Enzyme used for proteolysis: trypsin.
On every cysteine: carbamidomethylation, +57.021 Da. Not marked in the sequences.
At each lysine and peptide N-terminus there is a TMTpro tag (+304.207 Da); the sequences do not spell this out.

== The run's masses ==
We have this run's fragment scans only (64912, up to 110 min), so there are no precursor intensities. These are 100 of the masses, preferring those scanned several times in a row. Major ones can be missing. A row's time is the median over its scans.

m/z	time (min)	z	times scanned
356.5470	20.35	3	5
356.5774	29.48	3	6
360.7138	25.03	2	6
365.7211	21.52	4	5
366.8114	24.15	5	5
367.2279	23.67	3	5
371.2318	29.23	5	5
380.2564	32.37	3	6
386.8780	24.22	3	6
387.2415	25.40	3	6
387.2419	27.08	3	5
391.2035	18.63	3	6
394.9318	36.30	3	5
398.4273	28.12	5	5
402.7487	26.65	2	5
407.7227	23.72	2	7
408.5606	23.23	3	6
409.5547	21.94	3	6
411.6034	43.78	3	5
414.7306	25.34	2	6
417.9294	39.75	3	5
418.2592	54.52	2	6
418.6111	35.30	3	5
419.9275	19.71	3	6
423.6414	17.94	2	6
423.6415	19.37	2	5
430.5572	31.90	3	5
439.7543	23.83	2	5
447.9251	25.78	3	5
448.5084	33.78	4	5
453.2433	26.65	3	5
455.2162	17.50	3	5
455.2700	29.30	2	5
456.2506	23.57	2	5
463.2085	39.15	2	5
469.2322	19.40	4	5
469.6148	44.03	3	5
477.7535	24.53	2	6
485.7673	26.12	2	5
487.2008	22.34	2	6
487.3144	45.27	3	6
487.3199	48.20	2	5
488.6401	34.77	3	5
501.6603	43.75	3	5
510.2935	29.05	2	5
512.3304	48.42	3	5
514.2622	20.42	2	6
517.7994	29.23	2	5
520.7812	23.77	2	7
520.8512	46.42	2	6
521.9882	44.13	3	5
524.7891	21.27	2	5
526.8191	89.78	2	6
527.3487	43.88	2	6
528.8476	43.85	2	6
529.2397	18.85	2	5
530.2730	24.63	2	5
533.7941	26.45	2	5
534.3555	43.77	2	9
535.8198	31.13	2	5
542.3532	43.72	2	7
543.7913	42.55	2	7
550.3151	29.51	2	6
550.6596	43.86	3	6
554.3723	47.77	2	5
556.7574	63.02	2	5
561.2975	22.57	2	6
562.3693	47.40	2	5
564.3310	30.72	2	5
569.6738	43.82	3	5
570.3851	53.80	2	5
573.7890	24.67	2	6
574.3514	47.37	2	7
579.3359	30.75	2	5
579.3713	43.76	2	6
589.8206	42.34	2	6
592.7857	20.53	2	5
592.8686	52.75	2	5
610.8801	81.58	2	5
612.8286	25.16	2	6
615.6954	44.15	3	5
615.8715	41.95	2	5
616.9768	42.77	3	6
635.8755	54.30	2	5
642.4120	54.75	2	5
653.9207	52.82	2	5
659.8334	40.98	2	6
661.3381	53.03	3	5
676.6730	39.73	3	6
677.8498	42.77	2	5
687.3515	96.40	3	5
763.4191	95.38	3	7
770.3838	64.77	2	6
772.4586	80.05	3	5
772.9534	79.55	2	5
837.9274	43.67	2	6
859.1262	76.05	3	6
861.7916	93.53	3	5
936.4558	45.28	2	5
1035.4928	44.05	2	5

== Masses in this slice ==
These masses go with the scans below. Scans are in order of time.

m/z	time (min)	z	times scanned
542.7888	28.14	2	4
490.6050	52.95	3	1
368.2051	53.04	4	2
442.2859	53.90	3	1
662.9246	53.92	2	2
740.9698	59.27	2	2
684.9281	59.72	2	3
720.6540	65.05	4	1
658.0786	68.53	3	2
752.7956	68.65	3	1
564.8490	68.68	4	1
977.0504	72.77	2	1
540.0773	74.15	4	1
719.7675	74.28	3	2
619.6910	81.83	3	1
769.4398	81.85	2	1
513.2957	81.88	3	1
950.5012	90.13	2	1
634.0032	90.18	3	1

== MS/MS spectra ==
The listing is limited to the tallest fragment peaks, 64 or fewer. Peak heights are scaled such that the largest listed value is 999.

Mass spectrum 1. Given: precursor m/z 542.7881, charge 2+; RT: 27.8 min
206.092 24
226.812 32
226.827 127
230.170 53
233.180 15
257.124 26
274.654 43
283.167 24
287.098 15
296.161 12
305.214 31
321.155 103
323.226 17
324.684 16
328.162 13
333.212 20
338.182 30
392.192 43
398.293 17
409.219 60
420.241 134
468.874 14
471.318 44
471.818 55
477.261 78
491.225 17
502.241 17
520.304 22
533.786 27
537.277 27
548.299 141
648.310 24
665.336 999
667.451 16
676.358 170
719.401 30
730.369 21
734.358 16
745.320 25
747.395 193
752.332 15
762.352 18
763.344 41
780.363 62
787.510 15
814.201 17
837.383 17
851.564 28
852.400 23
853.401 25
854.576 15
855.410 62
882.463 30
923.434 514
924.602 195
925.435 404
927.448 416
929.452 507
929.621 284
Sequence: DGAQAYR - very high
Labelled peaks: 257.124 [internal GAQ]; 305.214 [cleaved tag]; 321.155 [y2-NH3]; 328.162 [internal GAQA]; 338.182 [y2]; 392.192 [y3-NH3]; 409.219 [y3]; 420.241 [b1]; 477.261 [b2]; 520.304 [a3]; 533.786 [parent-H2O++]; 537.277 [y4]; 548.299 [b3]; 648.310 [y6-NH3]; 665.336 [y6]; 676.358 [b4]; 719.401 [a5]; 730.369 [b5-NH3]; 747.395 [b5]

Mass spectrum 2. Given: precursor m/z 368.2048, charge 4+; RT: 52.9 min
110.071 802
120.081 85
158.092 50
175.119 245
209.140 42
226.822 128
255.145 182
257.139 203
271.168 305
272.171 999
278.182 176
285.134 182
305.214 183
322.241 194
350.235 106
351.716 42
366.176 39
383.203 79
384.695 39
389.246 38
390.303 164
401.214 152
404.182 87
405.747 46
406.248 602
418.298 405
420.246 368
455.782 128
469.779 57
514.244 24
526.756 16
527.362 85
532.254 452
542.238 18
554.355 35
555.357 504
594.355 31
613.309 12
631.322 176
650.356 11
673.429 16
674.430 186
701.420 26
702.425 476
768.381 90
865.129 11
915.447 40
Sequence: IHFHVMEPR - very high
Labelled peaks: 110.071 [imm(H)]; 120.081 [imm(F)]; 158.092 [y1-NH3]; 175.119 [y1]; 255.145 [y2-NH3]; 257.139 [internal HF-CO]; 272.171 [y2]; 278.182 [b2++]; 285.134 [internal HF]; 305.214 [cleaved tag]; 351.716 [b3++]; 383.203 [y3-H2O]; 384.695 [y6++]; 390.303 [a1]; 401.214 [y3]; 418.298 [b1]; 420.246 [b4++]; 469.779 [b5++]; 514.244 [y4-H2O]; 526.756 [y8++]; 527.362 [a2]; 532.254 [y4]; 555.357 [b2]; 613.309 [y5-H2O]; 631.322 [y5]; 674.430 [a3]; 702.425 [b3]; 768.381 [y6]; 915.447 [y7]

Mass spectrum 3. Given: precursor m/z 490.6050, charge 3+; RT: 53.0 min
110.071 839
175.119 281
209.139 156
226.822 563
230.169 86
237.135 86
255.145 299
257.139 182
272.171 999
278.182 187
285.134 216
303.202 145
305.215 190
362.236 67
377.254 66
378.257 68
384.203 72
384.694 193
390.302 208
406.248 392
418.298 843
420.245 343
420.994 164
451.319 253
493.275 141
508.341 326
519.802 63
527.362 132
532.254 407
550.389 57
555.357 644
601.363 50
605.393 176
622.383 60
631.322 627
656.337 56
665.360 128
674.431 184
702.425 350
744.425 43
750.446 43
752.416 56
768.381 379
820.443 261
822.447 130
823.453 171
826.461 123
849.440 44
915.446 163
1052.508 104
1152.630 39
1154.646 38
The same neutral mass as scan 2, in a different charge state and at about the same time. The peaks in common include that scan's b4++, y1, y2, y4, y5, y6, y6++ and y7.
Sequence: IHFHVMEPR - very high
Labelled peaks: 110.071 [imm(H)]; 175.119 [y1]; 209.139 [internal HV-CO]; 237.135 [internal HV]; 255.145 [y2-NH3]; 257.139 [internal HF-CO]; 272.171 [y2]; 278.182 [b2++]; 285.134 [internal HF]; 305.215 [cleaved tag]; 384.203 [internal FHV]; 384.694 [y6++]; 390.302 [a1]; 418.298 [b1]; 420.245 [b4++]; 527.362 [a2]; 532.254 [y4]; 555.357 [b2]; 631.322 [y5]; 674.431 [a3]; 702.425 [b3]; 768.381 [y6]; 915.446 [y7]; 1052.508 [y8]

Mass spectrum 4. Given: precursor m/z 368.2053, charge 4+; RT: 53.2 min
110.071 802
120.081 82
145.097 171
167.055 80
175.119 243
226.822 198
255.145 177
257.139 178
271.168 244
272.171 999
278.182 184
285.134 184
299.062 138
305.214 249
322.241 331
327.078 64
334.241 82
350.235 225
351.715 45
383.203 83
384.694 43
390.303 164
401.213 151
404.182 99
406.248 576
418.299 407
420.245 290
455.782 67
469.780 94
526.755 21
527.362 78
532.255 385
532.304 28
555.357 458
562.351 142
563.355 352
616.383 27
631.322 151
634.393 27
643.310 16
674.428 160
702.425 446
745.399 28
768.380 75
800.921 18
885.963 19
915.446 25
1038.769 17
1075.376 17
Same neutral mass as scan 3, at another charge and at about the same time. The peaks in common include scan 3's b4++, y1, y2, y4, y5, y6, y6++ and y7.
Sequence: IHFHVMEPR - very high
Labelled peaks: 110.071 [imm(H)]; 120.081 [imm(F)]; 175.119 [y1]; 255.145 [y2-NH3]; 257.139 [internal HF-CO]; 272.171 [y2]; 278.182 [b2++]; 285.134 [internal HF]; 305.214 [cleaved tag]; 351.715 [b3++]; 383.203 [y3-H2O]; 384.694 [y6++]; 390.303 [a1]; 401.213 [y3]; 418.299 [b1]; 420.245 [b4++]; 469.780 [b5++]; 526.755 [y8++]; 527.362 [a2]; 532.255 [y4]; 555.357 [b2]; 631.322 [y5]; 674.428 [a3]; 702.425 [b3]; 768.380 [y6]; 915.446 [y7]

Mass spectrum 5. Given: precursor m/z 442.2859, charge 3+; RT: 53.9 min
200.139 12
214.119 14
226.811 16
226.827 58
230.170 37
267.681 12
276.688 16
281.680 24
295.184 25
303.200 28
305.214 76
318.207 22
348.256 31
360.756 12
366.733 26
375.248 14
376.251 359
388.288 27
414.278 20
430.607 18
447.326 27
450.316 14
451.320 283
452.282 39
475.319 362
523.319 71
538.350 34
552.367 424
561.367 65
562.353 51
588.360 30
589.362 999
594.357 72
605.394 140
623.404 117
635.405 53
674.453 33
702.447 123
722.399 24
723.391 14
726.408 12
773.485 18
Sequence: AVNLATK - very high
Labelled peaks: 214.119 [internal VN]; 267.681 [y2-H2O++]; 276.688 [y2++]; 303.200 [y3-H2O++]; 305.214 [cleaved tag]; 348.256 [a1]; 376.251 [b1]; 447.326 [a2]; 451.320 [y1]; 475.319 [b2]; 552.367 [y2]; 561.367 [a3]; 589.362 [b3]; 605.394 [y3-H2O]; 623.404 [y3]; 674.453 [a4]; 702.447 [b4]; 773.485 [b5]

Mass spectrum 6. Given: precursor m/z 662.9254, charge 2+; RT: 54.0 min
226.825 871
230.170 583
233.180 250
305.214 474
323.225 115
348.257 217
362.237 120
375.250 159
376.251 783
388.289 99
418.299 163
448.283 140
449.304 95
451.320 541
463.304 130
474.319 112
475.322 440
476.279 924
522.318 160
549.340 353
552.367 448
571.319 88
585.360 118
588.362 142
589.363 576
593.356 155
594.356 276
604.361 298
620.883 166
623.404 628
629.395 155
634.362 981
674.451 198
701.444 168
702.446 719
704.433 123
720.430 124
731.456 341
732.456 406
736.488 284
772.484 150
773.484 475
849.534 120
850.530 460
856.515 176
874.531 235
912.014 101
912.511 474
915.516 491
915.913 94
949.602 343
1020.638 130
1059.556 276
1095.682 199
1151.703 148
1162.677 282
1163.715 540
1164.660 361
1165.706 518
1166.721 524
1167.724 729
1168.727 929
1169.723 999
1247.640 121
Same neutral mass as scan 5, in a different charge state and at about the same time. The peaks in common include scan 5's b1, b2, b3, b4, b5, y1, y2 and y3.
Sequence: AVNLATK - very high
Labelled peaks: 305.214 [cleaved tag]; 348.257 [a1]; 376.251 [b1]; 451.320 [y1]; 475.322 [b2]; 552.367 [y2]; 589.363 [b3]; 623.404 [y3]; 674.451 [a4]; 702.446 [b4]; 736.488 [y4]; 773.484 [b5]; 850.530 [y5]; 856.515 [b6-H2O]; 874.531 [b6]; 949.602 [y6]

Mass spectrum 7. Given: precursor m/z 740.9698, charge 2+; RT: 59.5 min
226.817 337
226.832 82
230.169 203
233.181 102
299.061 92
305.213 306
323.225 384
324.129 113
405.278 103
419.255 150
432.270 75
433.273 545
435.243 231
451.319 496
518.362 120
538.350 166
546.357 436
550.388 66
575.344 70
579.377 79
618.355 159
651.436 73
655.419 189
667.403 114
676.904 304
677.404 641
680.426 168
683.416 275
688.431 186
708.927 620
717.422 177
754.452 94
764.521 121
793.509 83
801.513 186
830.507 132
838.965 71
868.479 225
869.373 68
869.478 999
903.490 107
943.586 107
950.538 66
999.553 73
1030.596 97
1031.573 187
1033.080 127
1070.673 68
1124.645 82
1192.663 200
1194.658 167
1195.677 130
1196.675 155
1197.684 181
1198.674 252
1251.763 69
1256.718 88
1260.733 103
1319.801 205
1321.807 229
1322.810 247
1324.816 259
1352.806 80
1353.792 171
Sequence: GGVGIITQK - high
Labelled peaks: 305.213 [cleaved tag]; 419.255 [b2]; 451.319 [y1]; 575.344 [b4]; 579.377 [y2]; 680.426 [y3]; 688.431 [b5]; 793.509 [y4]; 801.513 [b6]
Further peaks fit a co-eluting peptide: NAQVLISK/2 at m/z 740.97, with 538.350 [y2]; 618.355 [b3]; 651.436 [y3]; 717.422 [b4]; 764.521 [y4]; 830.507 [b5]; 943.586 [b6]

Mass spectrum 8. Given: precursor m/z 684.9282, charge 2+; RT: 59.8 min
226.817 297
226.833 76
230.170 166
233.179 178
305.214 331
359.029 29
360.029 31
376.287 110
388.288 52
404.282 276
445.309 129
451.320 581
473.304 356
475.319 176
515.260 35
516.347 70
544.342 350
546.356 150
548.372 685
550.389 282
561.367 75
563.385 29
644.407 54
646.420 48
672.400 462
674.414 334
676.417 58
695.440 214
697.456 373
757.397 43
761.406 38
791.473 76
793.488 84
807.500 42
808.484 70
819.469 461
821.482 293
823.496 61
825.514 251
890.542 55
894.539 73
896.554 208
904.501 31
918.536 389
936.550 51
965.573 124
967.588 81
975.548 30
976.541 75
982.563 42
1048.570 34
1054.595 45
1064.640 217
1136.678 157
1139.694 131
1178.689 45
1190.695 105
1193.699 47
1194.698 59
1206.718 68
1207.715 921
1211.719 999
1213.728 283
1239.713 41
Sequence: PAAQFVK - high
Labelled peaks: 305.214 [cleaved tag]; 445.309 [a2]; 451.320 [y1]; 473.304 [b2]; 516.347 [a3]; 544.342 [b3]; 550.389 [y2]; 644.407 [a4]; 672.400 [b4]; 676.417 [parent-NH3++]; 697.456 [y3]; 791.473 [a5]; 807.500 [y4-H2O]; 808.484 [y4-NH3]; 819.469 [b5]; 825.514 [y4]; 890.542 [a6]; 896.554 [y5]; 918.536 [b6]; 967.588 [y6]

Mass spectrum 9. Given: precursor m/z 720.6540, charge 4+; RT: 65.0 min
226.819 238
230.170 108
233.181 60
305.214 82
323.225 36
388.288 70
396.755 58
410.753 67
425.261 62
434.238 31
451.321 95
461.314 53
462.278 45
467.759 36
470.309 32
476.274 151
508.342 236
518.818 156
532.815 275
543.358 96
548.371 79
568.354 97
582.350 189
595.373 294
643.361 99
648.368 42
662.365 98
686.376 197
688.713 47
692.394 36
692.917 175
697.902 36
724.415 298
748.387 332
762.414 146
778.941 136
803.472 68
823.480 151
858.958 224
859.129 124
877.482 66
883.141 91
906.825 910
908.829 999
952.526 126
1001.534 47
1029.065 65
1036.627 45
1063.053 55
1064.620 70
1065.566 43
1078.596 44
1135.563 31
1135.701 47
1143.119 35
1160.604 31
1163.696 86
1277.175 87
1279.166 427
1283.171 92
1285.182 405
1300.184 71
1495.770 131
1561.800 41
Sequence: RVPYMLVCGDKEVESGK - very high
Labelled peaks: 305.214 [cleaved tag]; 410.753 [b4++]; 451.321 [y1]; 461.314 [b1]; 462.278 [y7+++]; 467.759 [b5-NH3++]; 476.274 [b5++]; 508.342 [y2]; 532.815 [b6++]; 543.358 [b2-NH3]; 582.350 [b7++]; 595.373 [y3]; 643.361 [b11+++]; 662.365 [b8++]; 686.376 [b12+++]; 692.917 [y7++]; 724.415 [y4]; 748.387 [b10++]; 762.414 [b14+++]; 778.941 [y9++]; 803.472 [b4-NH3]; 823.480 [y5]; 858.958 [y10++]; 952.526 [y6]; 1029.065 [b12++]; 1036.627 [a6]; 1064.620 [b6]; 1078.596 [b13++]; 1135.701 [a7]; 1143.119 [b14++]; 1160.604 [y15++]; 1163.696 [b7]; 1495.770 [b10]

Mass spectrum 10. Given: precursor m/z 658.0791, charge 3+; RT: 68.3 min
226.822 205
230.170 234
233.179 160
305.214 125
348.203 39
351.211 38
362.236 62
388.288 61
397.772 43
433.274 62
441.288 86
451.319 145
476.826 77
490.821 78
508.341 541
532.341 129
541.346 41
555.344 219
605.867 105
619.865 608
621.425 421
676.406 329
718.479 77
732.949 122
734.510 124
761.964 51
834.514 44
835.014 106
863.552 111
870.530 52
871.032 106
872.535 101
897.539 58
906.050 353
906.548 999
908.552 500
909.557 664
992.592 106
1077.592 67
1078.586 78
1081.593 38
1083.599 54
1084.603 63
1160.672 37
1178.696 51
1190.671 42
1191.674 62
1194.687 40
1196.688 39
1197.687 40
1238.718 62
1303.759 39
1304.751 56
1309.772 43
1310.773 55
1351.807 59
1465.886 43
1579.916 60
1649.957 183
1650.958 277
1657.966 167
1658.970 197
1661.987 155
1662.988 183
Sequence: GKSVEEILGK - very high
Labelled peaks: 305.214 [cleaved tag]; 362.236 [b1]; 397.772 [b2++]; 441.288 [b3++]; 451.319 [y1]; 490.821 [b4++]; 508.341 [y2]; 555.344 [b5++]; 619.865 [b6++]; 621.425 [y3]; 676.406 [b7++]; 732.949 [b8++]; 734.510 [y4]; 863.552 [y5]; 992.592 [y6]; 1178.696 [y8]; 1238.718 [b6]; 1351.807 [b7]

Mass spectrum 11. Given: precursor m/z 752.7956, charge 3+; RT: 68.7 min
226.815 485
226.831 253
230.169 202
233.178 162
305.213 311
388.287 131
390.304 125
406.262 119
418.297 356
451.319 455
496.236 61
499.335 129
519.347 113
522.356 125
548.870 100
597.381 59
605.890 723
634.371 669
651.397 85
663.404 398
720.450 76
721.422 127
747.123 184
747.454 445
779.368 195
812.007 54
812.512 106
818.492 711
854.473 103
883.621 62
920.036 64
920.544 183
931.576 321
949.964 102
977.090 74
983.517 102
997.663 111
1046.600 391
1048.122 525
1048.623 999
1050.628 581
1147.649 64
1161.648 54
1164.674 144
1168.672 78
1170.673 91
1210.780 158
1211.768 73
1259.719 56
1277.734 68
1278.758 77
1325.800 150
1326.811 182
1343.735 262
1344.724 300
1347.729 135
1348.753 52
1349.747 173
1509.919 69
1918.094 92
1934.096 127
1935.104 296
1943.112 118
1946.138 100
Sequence: LTDLAIN[Deamidated]NVNKK - low; alternatively LTDLALN[Deamidated]NVNKK - low
Labelled peaks (top candidate): 305.213 [cleaved tag]; 390.304 [a1]; 418.297 [b1]; 451.319 [y1]; 499.335 [y3++]; 519.347 [b2]; 548.870 [y4++]; 597.381 [y5-NH3++]; 605.890 [y5++]; 634.371 [b3]; 663.404 [y6++]; 747.123 [parent-NH3+++]; 747.454 [b4]; 812.007 [y9++]; 818.492 [b5]; 883.621 [y2]; 920.036 [y11++]; 931.576 [b6]; 997.663 [y3]; 1046.600 [b7]; 1210.780 [y5]; 1259.719 [b9]; 1325.800 [y6]; 1326.811 [y6 isotope]; 1509.919 [y8]

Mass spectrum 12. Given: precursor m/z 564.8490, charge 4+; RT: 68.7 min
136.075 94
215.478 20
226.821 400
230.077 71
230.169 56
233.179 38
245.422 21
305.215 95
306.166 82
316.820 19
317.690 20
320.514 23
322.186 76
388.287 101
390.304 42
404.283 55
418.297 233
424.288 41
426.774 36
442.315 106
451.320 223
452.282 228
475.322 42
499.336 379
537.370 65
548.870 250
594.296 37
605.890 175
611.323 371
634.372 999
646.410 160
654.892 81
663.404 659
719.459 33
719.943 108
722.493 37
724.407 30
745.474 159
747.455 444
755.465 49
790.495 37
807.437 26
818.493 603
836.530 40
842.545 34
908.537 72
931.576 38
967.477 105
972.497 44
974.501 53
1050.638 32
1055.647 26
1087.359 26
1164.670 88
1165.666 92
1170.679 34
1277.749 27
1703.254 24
Sequence: LTDLAIN[Deamidated]NVNKK - low; alternatively LTDLALN[Deamidated]NVNKK - low
Labelled peaks (top candidate): 230.077 [internal N[Deamidated]N]; 305.215 [cleaved tag]; 390.304 [a1]; 418.297 [b1]; 442.315 [y2++]; 451.320 [y1]; 499.336 [y3++]; 548.870 [y4++]; 605.890 [y5++]; 634.372 [b3]; 654.892 [y6-NH3++]; 663.404 [y6++]; 719.459 [a4]; 719.943 [y7++]; 747.455 [b4]; 755.465 [y8++]; 790.495 [a5]; 818.493 [b5]; 931.576 [b6]

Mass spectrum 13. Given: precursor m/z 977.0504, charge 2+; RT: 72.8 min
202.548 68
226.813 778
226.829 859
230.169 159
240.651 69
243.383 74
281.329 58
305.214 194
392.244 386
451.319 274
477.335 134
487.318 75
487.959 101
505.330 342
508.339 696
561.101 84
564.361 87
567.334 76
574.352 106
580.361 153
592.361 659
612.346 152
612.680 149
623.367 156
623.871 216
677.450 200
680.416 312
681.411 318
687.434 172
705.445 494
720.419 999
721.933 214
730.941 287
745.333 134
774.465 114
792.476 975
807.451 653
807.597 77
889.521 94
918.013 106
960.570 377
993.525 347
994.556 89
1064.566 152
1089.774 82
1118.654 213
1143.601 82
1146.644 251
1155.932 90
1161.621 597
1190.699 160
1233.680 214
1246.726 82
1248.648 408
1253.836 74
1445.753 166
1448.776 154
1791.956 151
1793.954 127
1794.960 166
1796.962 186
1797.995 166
Sequence: SISISPAWSPDGK - very high
Labelled peaks: 305.214 [cleaved tag]; 392.244 [b1]; 451.319 [y1]; 477.335 [a2]; 487.318 [b2-H2O]; 505.330 [b2]; 508.339 [y2]; 564.361 [a3]; 574.352 [b3-H2O]; 592.361 [b3]; 623.367 [y3]; 677.450 [a4]; 687.434 [b4-H2O]; 705.445 [b4]; 720.419 [y4]; 774.465 [b5-H2O]; 792.476 [b5]; 807.451 [y5]; 889.521 [b6]; 960.570 [b7]; 993.525 [y6]; 1064.566 [y7]; 1118.654 [a8]; 1143.601 [y8-H2O]; 1146.644 [b8]; 1161.621 [y8]; 1233.680 [b9]; 1248.648 [y9]; 1445.753 [b11]; 1448.776 [y11]

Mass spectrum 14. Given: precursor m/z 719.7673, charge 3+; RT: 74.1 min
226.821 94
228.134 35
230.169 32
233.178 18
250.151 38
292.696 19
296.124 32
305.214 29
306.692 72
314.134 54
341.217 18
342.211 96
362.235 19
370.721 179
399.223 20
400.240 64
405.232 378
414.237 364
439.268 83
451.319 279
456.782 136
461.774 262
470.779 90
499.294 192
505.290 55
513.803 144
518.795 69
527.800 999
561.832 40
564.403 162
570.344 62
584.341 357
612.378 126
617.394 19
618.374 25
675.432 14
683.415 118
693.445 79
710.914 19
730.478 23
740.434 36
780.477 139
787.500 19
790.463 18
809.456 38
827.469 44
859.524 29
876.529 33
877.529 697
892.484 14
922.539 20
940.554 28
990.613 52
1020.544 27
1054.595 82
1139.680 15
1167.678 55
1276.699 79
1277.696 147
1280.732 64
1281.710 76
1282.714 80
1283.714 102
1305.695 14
Sequence: GHIAGSINLLPSEIK - very high
Labelled peaks: 228.134 [internal IN]; 250.151 [b2++]; 296.124 [internal PSE-H2O]; 305.214 [cleaved tag]; 306.692 [b3++]; 314.134 [internal PSE]; 341.217 [internal INL]; 342.211 [b4++]; 362.235 [b1]; 370.721 [b5++]; 405.232 [b6-H2O++]; 414.237 [b6++]; 439.268 [y5++]; 451.319 [y1]; 461.774 [b7-H2O++]; 470.779 [b7++]; 499.294 [b2]; 518.795 [b8-H2O++]; 527.800 [b8++]; 564.403 [y2]; 584.341 [b9++]; 612.378 [b3]; 675.432 [y3-H2O]; 683.415 [b4]; 693.445 [y3]; 740.434 [b5]; 780.477 [y4]; 809.456 [b6-H2O]; 827.469 [b6]; 859.524 [y5-H2O]; 877.529 [y5]; 922.539 [b7-H2O]; 940.554 [b7]; 990.613 [y6]; 1054.595 [b8]; 1139.680 [a9]; 1167.678 [b9]

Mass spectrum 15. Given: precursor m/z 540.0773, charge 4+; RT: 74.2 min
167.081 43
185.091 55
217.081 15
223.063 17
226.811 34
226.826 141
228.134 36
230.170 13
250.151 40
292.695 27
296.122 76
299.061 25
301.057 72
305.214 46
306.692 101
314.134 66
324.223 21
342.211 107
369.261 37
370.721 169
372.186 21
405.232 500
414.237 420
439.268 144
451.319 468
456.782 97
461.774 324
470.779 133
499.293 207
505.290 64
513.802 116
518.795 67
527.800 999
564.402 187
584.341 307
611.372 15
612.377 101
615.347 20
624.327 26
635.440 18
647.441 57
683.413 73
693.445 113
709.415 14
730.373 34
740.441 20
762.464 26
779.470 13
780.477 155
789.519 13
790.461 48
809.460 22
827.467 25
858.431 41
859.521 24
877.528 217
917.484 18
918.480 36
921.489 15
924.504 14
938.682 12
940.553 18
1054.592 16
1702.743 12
The same neutral mass as scan 14, at another charge and at about the same time. The peaks in common include scan 14's b8++, b9++, y1, y2, y3, y4, y5 and y5++.
Sequence: GHIAGSINLLPSEIK - very high
Labelled peaks: 167.081 [internal PS-H2O]; 185.091 [internal PS]; 217.081 [internal SE]; 228.134 [internal IN]; 250.151 [b2++]; 296.122 [internal PSE-H2O]; 305.214 [cleaved tag]; 306.692 [b3++]; 314.134 [internal PSE]; 342.211 [b4++]; 370.721 [b5++]; 372.186 [internal GSIN]; 405.232 [b6-H2O++]; 414.237 [b6++]; 439.268 [y5++]; 451.319 [y1]; 461.774 [b7-H2O++]; 470.779 [b7++]; 499.293 [b2]; 518.795 [b8-H2O++]; 527.800 [b8++]; 564.402 [y2]; 584.341 [b9++]; 612.377 [b3]; 683.413 [b4]; 693.445 [y3]; 740.441 [b5]; 762.464 [y4-H2O]; 780.477 [y4]; 809.460 [b6-H2O]; 827.467 [b6]; 859.521 [y5-H2O]; 877.528 [y5]; 940.553 [b7]; 1054.592 [b8]

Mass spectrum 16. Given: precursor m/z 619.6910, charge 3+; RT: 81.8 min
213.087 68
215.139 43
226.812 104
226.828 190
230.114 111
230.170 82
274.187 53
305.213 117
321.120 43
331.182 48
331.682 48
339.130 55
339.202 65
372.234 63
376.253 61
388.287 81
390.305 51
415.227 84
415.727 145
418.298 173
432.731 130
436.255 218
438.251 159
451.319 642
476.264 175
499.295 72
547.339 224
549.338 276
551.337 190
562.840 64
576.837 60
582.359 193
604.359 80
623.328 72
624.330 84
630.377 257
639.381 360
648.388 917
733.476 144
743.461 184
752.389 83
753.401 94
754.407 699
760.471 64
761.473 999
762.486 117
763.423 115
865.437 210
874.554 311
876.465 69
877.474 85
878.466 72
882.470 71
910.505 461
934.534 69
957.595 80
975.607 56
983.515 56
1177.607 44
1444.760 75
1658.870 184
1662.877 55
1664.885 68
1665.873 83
Sequence: LETLLTQN[Deamidated]GMK - very high
Labelled peaks: 215.139 [internal TL]; 230.114 [internal TQ]; 305.213 [cleaved tag]; 390.305 [a1]; 418.298 [b1]; 451.319 [y1]; 547.339 [b2]; 582.359 [y2]; 630.377 [b3-H2O]; 639.381 [y3]; 648.388 [b3]; 733.476 [a4]; 743.461 [b4-H2O]; 754.407 [y4]; 761.473 [b4]; 865.437 [y5-NH3]; 874.554 [b5]; 882.470 [y5]; 957.595 [b6-H2O]; 975.607 [b6]; 983.515 [y6]

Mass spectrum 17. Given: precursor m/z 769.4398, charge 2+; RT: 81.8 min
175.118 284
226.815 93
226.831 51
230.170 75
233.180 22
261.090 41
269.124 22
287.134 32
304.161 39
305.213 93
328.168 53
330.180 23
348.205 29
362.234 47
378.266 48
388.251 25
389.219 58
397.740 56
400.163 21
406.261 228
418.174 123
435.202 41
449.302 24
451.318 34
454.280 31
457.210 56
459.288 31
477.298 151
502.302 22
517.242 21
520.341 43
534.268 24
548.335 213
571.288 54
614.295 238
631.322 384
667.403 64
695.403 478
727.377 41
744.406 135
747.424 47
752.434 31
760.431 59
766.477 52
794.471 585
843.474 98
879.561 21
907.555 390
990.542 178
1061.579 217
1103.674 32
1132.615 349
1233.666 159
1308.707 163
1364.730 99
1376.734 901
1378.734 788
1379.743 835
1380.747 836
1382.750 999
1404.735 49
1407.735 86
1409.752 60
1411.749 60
Sequence: TAAFVIPVMER - very high
Labelled peaks: 175.118 [y1]; 261.090 [internal ME]; 287.134 [y2-NH3]; 304.161 [y2]; 305.213 [cleaved tag]; 328.168 [internal PVM]; 378.266 [a1]; 389.219 [internal AAFV]; 406.261 [b1]; 418.174 [y3-NH3]; 435.202 [y3]; 449.302 [a2]; 457.210 [internal PVME]; 459.288 [b2-H2O]; 477.298 [b2]; 517.242 [y4-NH3]; 520.341 [a3]; 534.268 [y4]; 548.335 [b3]; 614.295 [y5-NH3]; 631.322 [y5]; 695.403 [b4]; 727.377 [y6-NH3]; 744.406 [y6]; 760.431 [parent-H2O++]; 766.477 [a5]; 794.471 [b5]; 843.474 [y7]; 879.561 [a6]; 907.555 [b6]; 990.542 [y8]; 1061.579 [y9]; 1103.674 [b8]; 1132.615 [y10]

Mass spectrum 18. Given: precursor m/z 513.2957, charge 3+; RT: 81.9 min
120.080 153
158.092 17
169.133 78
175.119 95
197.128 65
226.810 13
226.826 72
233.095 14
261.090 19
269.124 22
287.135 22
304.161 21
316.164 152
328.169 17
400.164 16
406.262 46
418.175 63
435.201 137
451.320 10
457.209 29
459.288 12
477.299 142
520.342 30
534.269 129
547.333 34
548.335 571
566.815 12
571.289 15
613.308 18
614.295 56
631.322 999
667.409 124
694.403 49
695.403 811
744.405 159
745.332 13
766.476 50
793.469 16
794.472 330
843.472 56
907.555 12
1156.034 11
Same neutral mass as scan 17, in a different charge state and at about the same time. Recurring here: scan 17's b6, y1, y2, y3, y4, y5, y6 and y7.
Sequence: TAAFVIPVMER - very high
Labelled peaks: 120.080 [imm(F)]; 158.092 [y1-NH3]; 169.133 [internal PV-CO]; 175.119 [y1]; 197.128 [internal PV]; 233.095 [internal ME-CO]; 261.090 [internal ME]; 287.135 [y2-NH3]; 304.161 [y2]; 316.164 [y5++]; 328.169 [internal PVM]; 406.262 [b1]; 418.175 [y3-NH3]; 435.201 [y3]; 457.209 [internal PVME]; 459.288 [b2-H2O]; 477.299 [b2]; 520.342 [a3]; 534.269 [y4]; 548.335 [b3]; 566.815 [y10++]; 613.308 [y5-H2O]; 614.295 [y5-NH3]; 631.322 [y5]; 667.409 [a4]; 695.403 [b4]; 744.405 [y6]; 766.476 [a5]; 794.472 [b5]; 843.472 [y7]; 907.555 [b6]

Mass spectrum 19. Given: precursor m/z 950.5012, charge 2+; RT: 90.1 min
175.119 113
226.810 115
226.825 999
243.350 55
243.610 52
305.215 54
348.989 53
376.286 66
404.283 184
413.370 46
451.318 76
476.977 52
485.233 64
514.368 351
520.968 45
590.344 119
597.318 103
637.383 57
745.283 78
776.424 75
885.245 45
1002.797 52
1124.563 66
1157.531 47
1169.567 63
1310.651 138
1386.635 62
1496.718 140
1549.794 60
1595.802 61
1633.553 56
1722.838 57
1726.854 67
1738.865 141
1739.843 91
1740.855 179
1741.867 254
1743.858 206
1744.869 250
Sequence: VGEWYNSMDLLLR - high
Labelled peaks: 175.119 [y1]; 305.215 [cleaved tag]; 376.286 [a1]; 404.283 [b1]; 514.368 [y4]; 590.344 [b3]; 776.424 [b4]; 1124.563 [y9]; 1310.651 [y10]; 1386.635 [b9]; 1496.718 [y12]

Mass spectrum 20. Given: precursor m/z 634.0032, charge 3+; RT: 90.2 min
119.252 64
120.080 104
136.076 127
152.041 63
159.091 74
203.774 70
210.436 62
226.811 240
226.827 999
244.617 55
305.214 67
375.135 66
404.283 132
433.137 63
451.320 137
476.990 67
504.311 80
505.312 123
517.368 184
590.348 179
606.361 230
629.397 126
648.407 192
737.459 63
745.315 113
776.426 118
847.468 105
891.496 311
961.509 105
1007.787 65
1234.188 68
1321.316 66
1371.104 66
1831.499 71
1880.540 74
The same neutral mass as scan 19, at another charge and at about the same time. Recurring here: scan 19's b1, b3 and b4.
Sequence: VGEWYNSMDLLLR - very high
Labelled peaks: 136.076 [imm(Y)]; 159.091 [imm(W)]; 305.214 [cleaved tag]; 404.283 [b1]; 590.348 [b3]; 629.397 [y5]; 776.426 [b4]; 847.468 [y7]; 961.509 [y8]

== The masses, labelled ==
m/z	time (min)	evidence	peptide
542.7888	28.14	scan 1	DGAQAYR
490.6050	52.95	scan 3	IHFHVMEPR
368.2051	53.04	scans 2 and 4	IHFHVMEPR
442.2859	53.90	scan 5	AVNLATK
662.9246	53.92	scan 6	AVNLATK
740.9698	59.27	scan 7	GGVGIITQK
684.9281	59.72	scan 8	PAAQFVK
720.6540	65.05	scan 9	RVPYMLVCGDKEVESGK
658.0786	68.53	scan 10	GKSVEEILGK
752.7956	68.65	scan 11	LTDLAIN[Deamidated]NVNKK (I or L uncertain)
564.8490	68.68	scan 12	LTDLAIN[Deamidated]NVNKK (I or L uncertain)
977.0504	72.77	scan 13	SISISPAWSPDGK
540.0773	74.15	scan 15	GHIAGSINLLPSEIK
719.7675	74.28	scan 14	GHIAGSINLLPSEIK
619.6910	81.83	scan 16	LETLLTQN[Deamidated]GMK
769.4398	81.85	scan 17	TAAFVIPVMER
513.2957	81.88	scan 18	TAAFVIPVMER
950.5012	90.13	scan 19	VGEWYNSMDLLLR
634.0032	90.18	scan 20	VGEWYNSMDLLLR